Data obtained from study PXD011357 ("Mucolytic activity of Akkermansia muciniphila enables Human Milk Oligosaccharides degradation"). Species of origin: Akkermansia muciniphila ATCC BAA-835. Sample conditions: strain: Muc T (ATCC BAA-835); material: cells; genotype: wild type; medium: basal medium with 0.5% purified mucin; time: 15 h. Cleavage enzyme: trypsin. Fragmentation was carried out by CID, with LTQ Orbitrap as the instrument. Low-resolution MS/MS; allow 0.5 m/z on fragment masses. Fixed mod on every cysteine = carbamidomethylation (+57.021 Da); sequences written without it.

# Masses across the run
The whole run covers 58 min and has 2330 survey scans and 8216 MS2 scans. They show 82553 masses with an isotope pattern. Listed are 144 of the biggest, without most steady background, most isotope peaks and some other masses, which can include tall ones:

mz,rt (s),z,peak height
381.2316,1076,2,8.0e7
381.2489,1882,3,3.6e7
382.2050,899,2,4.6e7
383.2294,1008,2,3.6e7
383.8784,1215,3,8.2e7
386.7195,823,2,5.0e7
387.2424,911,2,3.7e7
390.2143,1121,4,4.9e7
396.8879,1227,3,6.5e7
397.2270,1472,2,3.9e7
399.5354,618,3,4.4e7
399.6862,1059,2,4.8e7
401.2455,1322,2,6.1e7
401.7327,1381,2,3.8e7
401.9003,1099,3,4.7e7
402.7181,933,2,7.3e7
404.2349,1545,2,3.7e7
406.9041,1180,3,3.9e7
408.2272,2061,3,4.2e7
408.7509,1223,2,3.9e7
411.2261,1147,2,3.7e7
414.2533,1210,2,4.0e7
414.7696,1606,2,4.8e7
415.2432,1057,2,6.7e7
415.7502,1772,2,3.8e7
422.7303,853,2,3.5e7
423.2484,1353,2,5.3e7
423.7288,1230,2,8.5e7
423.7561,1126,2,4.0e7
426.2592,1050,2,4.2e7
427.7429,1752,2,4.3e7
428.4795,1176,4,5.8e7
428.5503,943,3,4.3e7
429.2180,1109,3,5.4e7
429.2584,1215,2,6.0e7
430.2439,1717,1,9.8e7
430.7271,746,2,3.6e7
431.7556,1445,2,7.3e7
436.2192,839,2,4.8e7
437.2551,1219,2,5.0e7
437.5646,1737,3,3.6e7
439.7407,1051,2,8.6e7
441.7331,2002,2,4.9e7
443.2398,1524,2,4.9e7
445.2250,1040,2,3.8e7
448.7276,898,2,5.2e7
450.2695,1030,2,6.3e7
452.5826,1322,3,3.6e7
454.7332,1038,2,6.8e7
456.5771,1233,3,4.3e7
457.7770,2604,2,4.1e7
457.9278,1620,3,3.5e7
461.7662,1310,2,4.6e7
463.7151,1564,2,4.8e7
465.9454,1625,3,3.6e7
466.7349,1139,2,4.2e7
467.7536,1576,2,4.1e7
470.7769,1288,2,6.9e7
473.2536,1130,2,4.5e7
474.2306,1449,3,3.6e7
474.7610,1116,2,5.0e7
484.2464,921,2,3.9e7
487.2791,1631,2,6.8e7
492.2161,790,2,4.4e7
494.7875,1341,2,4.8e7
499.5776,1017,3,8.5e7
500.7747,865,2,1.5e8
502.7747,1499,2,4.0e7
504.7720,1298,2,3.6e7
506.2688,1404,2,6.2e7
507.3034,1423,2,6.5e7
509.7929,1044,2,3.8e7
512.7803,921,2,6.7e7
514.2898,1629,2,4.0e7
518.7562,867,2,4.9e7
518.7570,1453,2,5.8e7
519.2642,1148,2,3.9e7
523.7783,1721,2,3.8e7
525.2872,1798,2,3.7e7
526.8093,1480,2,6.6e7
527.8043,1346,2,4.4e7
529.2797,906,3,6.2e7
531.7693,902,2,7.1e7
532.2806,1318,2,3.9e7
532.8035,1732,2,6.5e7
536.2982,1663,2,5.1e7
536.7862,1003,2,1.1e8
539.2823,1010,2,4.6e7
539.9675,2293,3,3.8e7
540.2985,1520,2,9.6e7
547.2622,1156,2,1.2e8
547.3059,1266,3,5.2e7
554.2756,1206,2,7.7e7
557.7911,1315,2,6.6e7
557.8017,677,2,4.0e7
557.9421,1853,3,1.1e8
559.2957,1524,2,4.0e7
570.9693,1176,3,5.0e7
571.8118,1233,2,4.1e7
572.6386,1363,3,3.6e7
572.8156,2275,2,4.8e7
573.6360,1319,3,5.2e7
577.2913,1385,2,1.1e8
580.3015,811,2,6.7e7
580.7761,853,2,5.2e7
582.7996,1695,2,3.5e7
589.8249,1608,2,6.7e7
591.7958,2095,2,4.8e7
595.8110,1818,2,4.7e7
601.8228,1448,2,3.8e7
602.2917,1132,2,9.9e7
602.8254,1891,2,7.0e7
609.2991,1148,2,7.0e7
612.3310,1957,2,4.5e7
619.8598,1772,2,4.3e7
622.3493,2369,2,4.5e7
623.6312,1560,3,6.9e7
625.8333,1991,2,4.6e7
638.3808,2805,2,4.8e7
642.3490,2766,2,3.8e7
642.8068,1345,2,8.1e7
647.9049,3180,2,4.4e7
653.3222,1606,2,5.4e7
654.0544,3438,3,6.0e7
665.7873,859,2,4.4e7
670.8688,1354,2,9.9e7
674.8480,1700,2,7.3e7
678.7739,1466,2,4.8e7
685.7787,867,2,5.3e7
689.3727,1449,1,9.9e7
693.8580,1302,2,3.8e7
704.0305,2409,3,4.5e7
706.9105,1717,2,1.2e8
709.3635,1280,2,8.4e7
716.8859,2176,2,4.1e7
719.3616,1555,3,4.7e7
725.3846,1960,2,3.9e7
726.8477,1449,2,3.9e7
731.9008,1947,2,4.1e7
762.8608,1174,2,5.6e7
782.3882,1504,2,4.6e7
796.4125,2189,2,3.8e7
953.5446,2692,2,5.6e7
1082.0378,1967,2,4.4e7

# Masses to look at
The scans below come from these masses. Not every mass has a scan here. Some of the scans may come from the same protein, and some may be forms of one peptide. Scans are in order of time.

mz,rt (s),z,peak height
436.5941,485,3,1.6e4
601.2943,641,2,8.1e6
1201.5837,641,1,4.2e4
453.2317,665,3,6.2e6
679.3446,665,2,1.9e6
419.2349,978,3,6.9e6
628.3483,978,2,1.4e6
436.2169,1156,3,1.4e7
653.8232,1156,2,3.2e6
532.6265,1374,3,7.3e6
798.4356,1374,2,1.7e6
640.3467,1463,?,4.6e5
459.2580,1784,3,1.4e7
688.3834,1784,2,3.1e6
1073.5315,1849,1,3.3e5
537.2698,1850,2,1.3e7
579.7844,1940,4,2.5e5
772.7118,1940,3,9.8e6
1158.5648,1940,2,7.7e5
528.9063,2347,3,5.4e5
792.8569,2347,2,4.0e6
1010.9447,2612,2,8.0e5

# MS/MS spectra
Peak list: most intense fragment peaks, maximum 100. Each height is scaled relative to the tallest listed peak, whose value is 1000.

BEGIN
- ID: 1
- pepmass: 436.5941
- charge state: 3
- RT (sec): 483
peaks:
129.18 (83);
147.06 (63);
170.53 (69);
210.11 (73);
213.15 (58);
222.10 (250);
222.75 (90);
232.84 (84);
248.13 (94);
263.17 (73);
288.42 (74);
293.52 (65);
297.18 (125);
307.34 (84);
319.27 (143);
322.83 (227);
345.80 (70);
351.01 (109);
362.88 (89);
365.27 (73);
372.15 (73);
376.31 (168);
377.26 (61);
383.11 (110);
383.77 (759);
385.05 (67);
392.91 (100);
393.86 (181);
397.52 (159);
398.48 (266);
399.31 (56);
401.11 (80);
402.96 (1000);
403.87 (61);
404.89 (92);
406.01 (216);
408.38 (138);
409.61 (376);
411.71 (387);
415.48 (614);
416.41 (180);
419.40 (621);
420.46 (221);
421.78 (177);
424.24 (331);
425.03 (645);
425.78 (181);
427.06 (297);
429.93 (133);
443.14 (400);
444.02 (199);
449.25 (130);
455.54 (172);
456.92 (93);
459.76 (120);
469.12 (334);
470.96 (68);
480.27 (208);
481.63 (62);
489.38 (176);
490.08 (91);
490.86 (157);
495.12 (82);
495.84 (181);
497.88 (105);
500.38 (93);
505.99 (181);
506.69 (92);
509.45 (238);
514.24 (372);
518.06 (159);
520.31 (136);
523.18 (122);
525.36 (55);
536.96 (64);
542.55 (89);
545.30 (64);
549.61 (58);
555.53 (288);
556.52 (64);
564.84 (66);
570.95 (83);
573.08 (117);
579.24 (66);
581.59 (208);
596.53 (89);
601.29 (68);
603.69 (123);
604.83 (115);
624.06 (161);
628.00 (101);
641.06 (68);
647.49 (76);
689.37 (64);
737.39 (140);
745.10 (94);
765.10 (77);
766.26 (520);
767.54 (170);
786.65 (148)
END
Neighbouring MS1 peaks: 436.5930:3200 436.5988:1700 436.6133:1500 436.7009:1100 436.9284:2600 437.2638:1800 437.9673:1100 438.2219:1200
Annotated peaks:
ion	m/z
y1	147.06
y6^2	307.34
b8^2	383.77
y12^3	402.96
b9-H2O^2	424.24
y4	443.14
b5	469.12
b10^2	481.63
y11^2	555.53
y12^2	603.69
b8	766.26
Candidate: TPAKAPEAVPAKK (prob. 0.99)
Protein: RNA polymerase sigma factor SigA (sigA, B2UM02)

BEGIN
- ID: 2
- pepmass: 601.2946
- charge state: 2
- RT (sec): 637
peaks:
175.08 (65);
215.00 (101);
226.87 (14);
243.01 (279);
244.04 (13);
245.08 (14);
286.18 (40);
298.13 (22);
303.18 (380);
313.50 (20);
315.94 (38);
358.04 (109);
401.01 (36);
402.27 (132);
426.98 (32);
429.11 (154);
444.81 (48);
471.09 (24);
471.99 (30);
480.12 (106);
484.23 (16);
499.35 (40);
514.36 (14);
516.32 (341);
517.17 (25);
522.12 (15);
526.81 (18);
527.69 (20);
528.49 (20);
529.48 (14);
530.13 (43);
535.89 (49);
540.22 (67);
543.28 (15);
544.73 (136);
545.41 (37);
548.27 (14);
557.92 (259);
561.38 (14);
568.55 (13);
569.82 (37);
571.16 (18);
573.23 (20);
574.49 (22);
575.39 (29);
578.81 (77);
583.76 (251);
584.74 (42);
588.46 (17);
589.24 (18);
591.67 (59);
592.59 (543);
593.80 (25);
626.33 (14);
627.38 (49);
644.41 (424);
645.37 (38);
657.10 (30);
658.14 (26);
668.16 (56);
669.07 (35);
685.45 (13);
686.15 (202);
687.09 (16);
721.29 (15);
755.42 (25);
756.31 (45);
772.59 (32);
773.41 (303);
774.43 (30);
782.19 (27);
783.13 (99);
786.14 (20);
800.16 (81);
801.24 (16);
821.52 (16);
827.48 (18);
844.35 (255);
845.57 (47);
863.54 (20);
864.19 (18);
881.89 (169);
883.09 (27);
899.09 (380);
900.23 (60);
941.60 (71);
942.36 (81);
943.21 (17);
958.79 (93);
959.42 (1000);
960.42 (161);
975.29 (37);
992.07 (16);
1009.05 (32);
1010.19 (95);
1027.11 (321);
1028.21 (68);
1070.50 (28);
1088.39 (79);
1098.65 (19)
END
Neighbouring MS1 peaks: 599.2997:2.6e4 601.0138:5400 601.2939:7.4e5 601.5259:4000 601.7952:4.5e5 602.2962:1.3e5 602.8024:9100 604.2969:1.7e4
Annotated peaks:
ion	m/z
y1	175.08
a2	215.00
b2	243.01
y2	303.18
b3	358.04
y3	402.27
b4	429.11
y8^2	480.12
y4	516.32
y4 13C	517.17
a5	530.13
b5-H2O	540.22
y9^2	544.73
b5	557.92
prec-H2O^2	592.59
y5	644.41
y5 13C	645.37
b6-H2O	668.16
b6	686.15
b6 13C	687.09
y6-H2O	755.42
y6-NH3	756.31
y6	773.41
y6 13C	774.43
b7-H2O	782.19
b7-NH3	783.13
b7	800.16
b7 13C	801.24
y7	844.35
b8	899.09
b8 13C	900.23
y8-NH3	942.36
y8-NH3 13C	943.21
y8	959.42
y8 13C	960.42
b9	1027.11
b9 13C	1028.21
y9-H2O	1070.50
y9	1088.39
Candidate: IEDAEQNVQR (prob. 0.99)
Protein: RNA polymerase sigma factor SigA (sigA, B2UM02)

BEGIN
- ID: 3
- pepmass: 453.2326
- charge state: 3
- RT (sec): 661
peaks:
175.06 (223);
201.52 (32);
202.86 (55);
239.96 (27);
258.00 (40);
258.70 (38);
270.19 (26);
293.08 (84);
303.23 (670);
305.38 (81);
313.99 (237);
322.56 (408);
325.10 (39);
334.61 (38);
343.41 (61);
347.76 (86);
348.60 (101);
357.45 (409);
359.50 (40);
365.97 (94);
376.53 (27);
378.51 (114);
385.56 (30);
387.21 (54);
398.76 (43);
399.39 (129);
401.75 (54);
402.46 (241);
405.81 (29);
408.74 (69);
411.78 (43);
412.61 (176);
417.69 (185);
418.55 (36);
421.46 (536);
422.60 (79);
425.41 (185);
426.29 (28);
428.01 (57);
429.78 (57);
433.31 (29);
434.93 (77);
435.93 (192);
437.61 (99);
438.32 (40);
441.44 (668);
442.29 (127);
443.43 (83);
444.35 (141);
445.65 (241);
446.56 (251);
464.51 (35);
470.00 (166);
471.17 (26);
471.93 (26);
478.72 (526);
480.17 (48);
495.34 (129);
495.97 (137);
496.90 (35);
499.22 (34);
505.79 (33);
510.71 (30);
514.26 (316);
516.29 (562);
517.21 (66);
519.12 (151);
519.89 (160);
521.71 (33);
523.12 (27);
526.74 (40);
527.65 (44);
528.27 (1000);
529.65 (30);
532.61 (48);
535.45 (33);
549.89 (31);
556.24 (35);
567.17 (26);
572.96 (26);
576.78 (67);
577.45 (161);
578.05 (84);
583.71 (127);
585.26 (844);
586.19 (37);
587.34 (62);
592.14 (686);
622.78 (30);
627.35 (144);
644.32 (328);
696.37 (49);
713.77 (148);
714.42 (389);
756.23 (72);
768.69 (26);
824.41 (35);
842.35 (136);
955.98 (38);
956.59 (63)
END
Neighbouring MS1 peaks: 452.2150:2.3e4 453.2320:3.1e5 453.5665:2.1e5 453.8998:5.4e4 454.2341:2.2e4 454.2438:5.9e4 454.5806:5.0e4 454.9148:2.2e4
Compared with scan 2, the neutral mass is about 156.10 Da heavier. Recurring here: that scan's y1, y2, y4 and y5. Shifted by that mass: scan 2's b3 to 514.26 (b4 here), b4 to 585.26 (b5 here), b5 to 714.42 (b6 here), b6 to 842.35 (b7 here), b7 to 956.59 (b8 here).
Annotated peaks:
ion	m/z
y1	175.06
b2	270.19
b5^2	293.08
y2	303.23
y5^2	322.56
b6^2	357.45
y6^2	387.21
b7^2	421.46
b8^2	478.72
y4-NH3	499.22
b4	514.26
y4	516.29
y4 13C	517.21
b9^2	528.27
b5	585.26
b5 13C	586.19
b10^2	592.14
y5-NH3	627.35
y5	644.32
b6-H2O	696.37
b6	714.42
b7-H2O	824.41
b7	842.35
b8	956.59
Candidate: RIEDAEQNVQR (prob. 0.99)
Protein: RNA polymerase sigma factor SigA (sigA, B2UM02)

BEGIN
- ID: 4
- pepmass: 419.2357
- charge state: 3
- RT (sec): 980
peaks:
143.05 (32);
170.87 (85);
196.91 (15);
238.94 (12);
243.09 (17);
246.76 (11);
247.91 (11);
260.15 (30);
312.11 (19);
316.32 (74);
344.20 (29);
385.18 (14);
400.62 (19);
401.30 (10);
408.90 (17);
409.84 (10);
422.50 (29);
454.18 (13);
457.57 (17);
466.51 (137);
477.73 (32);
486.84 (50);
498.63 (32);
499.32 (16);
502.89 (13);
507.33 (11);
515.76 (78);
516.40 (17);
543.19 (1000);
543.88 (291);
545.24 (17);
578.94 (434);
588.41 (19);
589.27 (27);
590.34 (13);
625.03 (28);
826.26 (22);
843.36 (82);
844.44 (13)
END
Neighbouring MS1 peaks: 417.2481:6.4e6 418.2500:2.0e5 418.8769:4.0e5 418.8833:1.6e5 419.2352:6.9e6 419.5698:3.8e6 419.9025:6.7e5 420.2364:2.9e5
Annotated peaks:
ion	m/z
a2	143.05
b2	170.87
y2	260.15
y5^2	316.32
y7^2	422.50
y8-H2O^2	477.73
y8^2	486.84
b9^2	498.63
y9^2	543.19
y10^2	578.94
b6	625.03
y7-NH3	826.26
y7	843.36
y7 13C	844.44
Candidate: VALEPDNKELK (prob. 0.99)
Protein: RNA polymerase sigma factor SigA (sigA, B2UM02)

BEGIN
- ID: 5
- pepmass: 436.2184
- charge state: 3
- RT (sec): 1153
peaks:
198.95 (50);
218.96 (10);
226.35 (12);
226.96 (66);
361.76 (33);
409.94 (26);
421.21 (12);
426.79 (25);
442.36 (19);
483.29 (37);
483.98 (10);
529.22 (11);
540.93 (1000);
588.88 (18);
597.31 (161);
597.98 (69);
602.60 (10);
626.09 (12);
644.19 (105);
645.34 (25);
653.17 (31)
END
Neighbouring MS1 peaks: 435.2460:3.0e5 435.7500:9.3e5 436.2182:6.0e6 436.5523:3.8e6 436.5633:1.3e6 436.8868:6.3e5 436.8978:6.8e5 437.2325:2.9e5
Annotated peaks:
ion	m/z
y5^2	361.76
y7^2	483.29
y8^2	540.93
y9^2	597.31
Candidate: LLDNEERFDR (prob. 0.99)
Protein: RNA polymerase sigma factor SigA (sigA, B2UM02)

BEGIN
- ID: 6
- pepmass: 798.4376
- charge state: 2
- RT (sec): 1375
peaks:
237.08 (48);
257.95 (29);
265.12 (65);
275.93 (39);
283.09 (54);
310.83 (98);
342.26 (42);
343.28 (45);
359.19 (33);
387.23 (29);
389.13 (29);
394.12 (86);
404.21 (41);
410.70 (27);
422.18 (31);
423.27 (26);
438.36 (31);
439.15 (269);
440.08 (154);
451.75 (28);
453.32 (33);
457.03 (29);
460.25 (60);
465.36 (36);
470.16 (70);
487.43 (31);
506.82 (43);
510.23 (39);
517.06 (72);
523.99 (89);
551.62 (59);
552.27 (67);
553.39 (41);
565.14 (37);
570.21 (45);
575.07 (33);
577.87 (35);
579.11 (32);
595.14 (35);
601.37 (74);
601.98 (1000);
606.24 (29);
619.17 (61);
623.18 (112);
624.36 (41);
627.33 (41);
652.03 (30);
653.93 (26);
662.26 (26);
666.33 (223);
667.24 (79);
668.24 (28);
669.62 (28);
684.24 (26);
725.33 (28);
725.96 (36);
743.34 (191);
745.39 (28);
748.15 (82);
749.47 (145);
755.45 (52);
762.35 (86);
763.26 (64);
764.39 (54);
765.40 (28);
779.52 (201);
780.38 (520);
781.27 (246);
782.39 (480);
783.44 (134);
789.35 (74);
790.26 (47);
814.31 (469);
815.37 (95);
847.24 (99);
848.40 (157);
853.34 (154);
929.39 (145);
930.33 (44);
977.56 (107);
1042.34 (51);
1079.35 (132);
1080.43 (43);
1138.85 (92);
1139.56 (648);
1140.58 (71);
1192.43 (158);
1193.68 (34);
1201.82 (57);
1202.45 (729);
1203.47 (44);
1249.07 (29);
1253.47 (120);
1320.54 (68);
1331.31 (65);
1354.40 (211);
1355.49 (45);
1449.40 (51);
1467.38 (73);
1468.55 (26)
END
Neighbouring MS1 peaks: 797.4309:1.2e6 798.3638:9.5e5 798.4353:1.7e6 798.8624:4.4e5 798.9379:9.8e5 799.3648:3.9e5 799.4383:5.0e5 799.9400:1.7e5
Annotated peaks:
ion	m/z
y2-H2O	257.95
y2	275.93
b3	343.28
y3	404.21
b4-H2O	439.15
b4	457.03
y4	517.06
y6	743.34
b7	782.39
b7 13C	783.44
y7	814.31
y7 13C	815.37
b8	853.34
y8	929.39
y8 13C	930.33
y9	1042.34
b10	1079.35
b10 13C	1080.43
y10	1139.56
y10 13C	1140.58
b11	1192.43
y11	1253.47
b12	1320.54
y12	1354.40
y12 13C	1355.49
Candidate: KITNPIDAPEIQEK (prob. 0.99)
Protein: RNA polymerase sigma factor SigA (sigA, B2UM02)

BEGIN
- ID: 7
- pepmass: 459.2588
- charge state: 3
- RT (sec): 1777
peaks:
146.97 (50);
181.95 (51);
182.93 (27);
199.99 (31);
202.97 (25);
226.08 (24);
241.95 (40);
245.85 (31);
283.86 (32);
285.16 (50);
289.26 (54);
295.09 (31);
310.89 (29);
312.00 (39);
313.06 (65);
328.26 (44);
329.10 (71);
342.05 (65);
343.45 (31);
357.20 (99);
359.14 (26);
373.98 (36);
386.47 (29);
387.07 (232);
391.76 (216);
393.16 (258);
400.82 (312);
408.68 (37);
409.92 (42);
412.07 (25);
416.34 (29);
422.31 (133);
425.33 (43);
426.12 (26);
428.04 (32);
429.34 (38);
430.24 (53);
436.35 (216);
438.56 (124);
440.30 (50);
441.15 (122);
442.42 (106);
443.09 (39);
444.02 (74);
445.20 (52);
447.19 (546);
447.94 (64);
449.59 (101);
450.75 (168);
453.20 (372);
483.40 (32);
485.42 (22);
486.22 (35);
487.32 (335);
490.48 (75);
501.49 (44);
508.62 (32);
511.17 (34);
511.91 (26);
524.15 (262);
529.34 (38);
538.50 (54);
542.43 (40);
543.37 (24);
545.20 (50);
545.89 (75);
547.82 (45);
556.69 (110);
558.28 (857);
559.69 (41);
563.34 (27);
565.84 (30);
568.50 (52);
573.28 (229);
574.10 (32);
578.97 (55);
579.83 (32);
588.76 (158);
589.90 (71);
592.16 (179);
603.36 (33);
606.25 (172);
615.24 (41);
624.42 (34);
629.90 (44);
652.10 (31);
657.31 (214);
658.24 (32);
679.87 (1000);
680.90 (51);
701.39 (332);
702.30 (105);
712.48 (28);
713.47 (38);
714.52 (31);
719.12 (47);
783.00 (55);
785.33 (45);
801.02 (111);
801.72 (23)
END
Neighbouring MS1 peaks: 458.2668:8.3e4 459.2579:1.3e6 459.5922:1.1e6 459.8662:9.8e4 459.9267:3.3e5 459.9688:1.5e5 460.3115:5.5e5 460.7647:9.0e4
Annotated peaks:
ion	m/z
y1	146.97
b2	199.99
y3	359.14
y8^2 or y11^3	393.16
b7-H2O^2	400.82
y4	430.24
b8-H2O^2	436.35
y9^2	450.75
prec-H2O^3	453.20
y5	487.32
y10^2	524.15
b11-H2O^2	556.69
y6	558.28
b5-H2O	573.28
b5-H2O 13C	574.10
y11^2	588.76
b12-H2O^2	606.25
y7	657.31
y7 13C	658.24
Candidate: QAEFDKVAGALVK (prob. 0.99)
Protein: RNA polymerase sigma factor SigA (sigA, B2UM02)

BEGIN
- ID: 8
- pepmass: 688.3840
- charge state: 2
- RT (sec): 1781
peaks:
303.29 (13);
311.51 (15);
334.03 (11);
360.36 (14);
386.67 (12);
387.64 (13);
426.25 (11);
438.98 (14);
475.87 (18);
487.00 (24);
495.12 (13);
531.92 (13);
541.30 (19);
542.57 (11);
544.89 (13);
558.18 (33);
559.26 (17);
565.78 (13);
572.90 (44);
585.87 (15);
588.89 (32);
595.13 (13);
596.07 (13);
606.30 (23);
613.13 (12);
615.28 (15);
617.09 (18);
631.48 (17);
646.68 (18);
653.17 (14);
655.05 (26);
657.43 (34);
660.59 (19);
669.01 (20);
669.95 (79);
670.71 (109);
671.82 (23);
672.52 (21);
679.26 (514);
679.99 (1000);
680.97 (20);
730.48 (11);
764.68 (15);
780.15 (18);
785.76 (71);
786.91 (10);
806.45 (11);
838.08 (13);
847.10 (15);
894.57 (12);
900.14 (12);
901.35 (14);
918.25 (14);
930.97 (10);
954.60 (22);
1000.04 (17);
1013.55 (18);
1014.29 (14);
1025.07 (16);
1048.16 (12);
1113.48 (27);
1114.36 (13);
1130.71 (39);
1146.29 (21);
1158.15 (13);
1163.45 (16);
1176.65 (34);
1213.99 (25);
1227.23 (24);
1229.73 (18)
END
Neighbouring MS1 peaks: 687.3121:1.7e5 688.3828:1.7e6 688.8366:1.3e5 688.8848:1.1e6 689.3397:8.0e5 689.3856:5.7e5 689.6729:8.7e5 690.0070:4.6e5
The same neutral mass as scan 7, in a different charge state and at about the same time. Recurring here: that scan's y6, y7 and y11^2.
Annotated peaks:
ion	m/z
y6	558.18
y11^2	588.89
y7	657.43
prec-H2O^2	679.26
b11-NH3	1113.48
b11-NH3 13C	1114.36
b11	1130.71
y11	1176.65
Candidate: QAEFDKVAGALVK (prob. 0.99)
Protein: RNA polymerase sigma factor SigA (sigA, B2UM02)

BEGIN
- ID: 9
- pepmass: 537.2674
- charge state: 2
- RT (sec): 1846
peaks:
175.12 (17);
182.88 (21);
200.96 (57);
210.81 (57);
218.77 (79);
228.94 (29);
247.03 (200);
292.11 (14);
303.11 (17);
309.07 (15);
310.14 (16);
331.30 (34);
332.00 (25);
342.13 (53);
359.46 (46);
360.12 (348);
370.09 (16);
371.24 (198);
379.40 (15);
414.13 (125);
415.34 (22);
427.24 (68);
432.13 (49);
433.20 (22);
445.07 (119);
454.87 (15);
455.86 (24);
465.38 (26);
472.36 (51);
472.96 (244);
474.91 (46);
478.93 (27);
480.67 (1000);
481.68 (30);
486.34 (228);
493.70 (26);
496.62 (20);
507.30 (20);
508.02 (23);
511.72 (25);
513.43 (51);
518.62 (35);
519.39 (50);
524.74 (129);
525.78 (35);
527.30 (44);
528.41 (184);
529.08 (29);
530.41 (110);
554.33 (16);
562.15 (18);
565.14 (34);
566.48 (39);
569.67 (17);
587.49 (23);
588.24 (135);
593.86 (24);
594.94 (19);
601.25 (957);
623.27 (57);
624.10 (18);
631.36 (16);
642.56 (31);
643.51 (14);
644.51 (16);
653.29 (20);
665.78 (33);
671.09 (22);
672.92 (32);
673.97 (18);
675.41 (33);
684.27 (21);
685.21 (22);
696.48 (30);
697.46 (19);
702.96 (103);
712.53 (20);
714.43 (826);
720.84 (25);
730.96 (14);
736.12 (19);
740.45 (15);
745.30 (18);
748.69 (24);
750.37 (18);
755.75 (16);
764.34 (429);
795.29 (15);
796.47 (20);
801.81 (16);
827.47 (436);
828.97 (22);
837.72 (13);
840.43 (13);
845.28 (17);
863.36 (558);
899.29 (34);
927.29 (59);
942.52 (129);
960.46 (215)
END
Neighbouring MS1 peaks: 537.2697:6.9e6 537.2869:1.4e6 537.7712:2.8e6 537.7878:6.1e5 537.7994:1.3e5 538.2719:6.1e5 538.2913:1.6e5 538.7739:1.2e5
Annotated peaks:
ion	m/z
b2	247.03
b3-H2O	342.13
b3	360.12
y3	371.24
y7^2	414.13
y4	486.34
prec-H2O^2	528.41
b5	588.24
y5	601.25
b6-H2O	685.21
y6	714.43
y7	827.47
y8	942.52
Candidate: MDILDDPVR (prob. 0.99)
Protein: RNA polymerase sigma factor SigA (sigA, B2UM02)

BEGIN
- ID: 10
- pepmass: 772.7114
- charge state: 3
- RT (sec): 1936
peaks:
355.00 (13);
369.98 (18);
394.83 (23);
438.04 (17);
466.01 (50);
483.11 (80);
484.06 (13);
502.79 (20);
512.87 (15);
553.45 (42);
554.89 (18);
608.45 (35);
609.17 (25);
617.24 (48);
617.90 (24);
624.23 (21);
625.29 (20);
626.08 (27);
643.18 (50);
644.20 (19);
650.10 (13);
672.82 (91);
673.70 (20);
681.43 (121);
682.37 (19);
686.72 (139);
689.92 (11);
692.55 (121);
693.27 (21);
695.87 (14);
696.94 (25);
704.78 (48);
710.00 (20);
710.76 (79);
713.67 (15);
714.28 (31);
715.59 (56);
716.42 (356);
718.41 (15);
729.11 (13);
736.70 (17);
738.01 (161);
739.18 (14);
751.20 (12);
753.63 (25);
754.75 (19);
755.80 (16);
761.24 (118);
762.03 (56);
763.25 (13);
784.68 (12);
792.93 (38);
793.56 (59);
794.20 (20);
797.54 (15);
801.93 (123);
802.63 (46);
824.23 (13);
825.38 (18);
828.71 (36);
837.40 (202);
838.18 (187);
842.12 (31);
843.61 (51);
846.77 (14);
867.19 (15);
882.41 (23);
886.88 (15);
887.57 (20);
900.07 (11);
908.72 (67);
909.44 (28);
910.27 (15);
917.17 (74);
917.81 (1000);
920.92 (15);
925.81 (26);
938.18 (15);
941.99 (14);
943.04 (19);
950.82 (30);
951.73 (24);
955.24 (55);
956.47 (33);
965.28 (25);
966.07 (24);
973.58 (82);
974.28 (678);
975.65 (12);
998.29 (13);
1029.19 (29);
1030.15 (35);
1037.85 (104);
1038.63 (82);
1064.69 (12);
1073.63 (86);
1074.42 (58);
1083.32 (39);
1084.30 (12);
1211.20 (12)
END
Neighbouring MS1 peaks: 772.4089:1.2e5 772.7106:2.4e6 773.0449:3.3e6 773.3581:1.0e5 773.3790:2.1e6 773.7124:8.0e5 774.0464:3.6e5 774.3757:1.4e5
Annotated peaks:
ion	m/z
y11^2	617.24
y6	624.23
b6	643.18
b6 13C	644.20
y12^2	681.43
y18-H2O^3 or y18-NH3^3	686.72
y18^3	692.55
b7	714.28
y19^3 or b13-H2O^2	716.42
y13^2	738.01
y14^2	801.93
y15^2	837.40
b16^2	882.41
y16^2	917.81
y17^2	974.28
y18^2	1037.85
y19^2	1073.63
Candidate: GLAQLCAQIQQTHQDASGSFR (prob. 0.99)
Protein: RNA polymerase sigma factor SigA (sigA, B2UM02)

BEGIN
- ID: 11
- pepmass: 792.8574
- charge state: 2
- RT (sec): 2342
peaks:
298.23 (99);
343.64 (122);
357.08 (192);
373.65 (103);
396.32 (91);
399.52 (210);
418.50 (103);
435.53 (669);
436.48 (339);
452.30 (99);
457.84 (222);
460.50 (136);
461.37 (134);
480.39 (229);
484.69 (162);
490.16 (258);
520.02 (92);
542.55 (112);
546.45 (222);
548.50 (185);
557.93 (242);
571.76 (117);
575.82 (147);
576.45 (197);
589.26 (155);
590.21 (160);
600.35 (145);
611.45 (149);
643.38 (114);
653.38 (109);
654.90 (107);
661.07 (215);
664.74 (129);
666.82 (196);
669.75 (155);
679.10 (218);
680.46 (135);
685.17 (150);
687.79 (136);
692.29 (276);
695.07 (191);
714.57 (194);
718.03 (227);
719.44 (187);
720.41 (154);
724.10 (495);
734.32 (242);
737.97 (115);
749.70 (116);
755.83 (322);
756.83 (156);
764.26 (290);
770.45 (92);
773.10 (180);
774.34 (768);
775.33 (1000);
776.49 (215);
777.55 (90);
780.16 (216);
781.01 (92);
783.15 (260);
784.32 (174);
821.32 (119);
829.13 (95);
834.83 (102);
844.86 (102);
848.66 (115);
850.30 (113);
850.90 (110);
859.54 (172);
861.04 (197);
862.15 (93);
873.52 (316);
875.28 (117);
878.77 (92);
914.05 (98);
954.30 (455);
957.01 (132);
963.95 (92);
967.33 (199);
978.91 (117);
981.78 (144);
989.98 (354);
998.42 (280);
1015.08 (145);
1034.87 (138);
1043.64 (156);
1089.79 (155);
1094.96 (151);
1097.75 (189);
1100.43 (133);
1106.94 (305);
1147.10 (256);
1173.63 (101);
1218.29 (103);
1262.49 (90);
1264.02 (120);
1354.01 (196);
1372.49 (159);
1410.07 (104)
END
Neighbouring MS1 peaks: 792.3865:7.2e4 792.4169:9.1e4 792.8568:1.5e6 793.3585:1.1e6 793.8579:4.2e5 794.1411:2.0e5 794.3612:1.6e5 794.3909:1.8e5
Annotated peaks:
ion	m/z
y4	490.16
y6	734.32
b6	764.26
y7	821.32
y11	1372.49
Candidate: VIEDFCSMIDEAR (prob. 0.90)
Protein: RNA polymerase sigma factor SigA (sigA, B2UM02)

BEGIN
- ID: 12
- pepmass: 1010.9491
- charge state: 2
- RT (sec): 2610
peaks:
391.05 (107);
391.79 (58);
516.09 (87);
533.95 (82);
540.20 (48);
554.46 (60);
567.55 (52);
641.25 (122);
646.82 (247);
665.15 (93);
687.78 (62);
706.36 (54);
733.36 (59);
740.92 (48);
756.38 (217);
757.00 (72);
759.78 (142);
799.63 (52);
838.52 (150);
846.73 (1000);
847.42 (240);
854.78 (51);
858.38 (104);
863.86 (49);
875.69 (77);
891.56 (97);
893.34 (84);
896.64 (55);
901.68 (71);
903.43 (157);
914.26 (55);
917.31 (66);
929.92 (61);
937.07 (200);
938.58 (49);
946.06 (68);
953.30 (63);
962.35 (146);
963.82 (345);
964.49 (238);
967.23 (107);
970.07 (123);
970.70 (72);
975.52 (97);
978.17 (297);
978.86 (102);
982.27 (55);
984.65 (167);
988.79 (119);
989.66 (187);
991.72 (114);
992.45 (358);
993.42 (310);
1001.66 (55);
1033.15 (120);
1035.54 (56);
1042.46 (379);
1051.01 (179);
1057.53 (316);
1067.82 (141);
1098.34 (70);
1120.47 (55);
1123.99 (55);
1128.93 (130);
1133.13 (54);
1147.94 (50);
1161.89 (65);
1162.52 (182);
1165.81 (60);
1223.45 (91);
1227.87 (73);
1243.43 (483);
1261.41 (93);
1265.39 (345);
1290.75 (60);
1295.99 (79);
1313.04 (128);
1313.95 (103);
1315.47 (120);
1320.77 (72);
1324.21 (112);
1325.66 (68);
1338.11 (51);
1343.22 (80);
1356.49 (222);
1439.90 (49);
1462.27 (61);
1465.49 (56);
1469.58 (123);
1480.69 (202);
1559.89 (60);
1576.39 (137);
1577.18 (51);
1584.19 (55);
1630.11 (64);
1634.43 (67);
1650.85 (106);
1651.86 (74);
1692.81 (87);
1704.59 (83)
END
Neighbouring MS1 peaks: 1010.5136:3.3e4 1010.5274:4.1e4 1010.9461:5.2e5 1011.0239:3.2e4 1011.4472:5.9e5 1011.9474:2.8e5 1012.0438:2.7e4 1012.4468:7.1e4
Annotated peaks:
ion	m/z
y3	391.05
b5-H2O	533.95
y5	641.25
b6	665.15
y6	756.38
b8	893.34
y8-NH3	953.30
b9	964.49
y9	1057.53
y11	1243.43
b12	1265.39
y12	1356.49
y13	1469.58
Candidate: SMAFDIIDASDVDSYTDR (prob. 0.99)
Protein: RNA polymerase sigma factor SigA (sigA, B2UM02)

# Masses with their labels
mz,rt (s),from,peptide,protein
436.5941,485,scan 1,TPAKAPEAVPAKK,sigA
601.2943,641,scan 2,IEDAEQNVQR,sigA
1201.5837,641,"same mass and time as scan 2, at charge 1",IEDAEQNVQR,sigA
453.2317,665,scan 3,RIEDAEQNVQR,sigA
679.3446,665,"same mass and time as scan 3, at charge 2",RIEDAEQNVQR,sigA
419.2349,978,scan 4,VALEPDNKELK,sigA
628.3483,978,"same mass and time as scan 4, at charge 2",VALEPDNKELK,sigA
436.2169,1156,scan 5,LLDNEERFDR,sigA
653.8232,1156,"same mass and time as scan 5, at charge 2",LLDNEERFDR,sigA
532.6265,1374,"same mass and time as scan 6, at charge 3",KITNPIDAPEIQEK,sigA
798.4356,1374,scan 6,KITNPIDAPEIQEK,sigA
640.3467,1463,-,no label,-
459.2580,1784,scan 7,QAEFDKVAGALVK,sigA
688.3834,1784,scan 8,QAEFDKVAGALVK,sigA
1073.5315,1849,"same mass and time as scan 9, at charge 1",MDILDDPVR,sigA
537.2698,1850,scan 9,MDILDDPVR,sigA
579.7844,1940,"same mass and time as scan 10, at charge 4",GLAQLCAQIQQTHQDASGSFR,sigA
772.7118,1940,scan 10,GLAQLCAQIQQTHQDASGSFR,sigA
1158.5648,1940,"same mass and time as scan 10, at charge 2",GLAQLCAQIQQTHQDASGSFR,sigA
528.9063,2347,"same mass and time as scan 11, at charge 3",VIEDFCSMIDEAR,sigA
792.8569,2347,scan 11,VIEDFCSMIDEAR,sigA
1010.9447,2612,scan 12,SMAFDIIDASDVDSYTDR,sigA

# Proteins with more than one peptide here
- Scans 1, 2, 3, 4, 5, 6, 7, 8, 9, 10, 11 and 12: 11 peptides of RNA polymerase sigma factor SigA (sigA, B2UM02). These scans cover residues 92-104, 147-160, 202-219, 237-245, 268-278, 297-306, 322-342, 358-370, 381-393 and 403-413 of its 688 residues.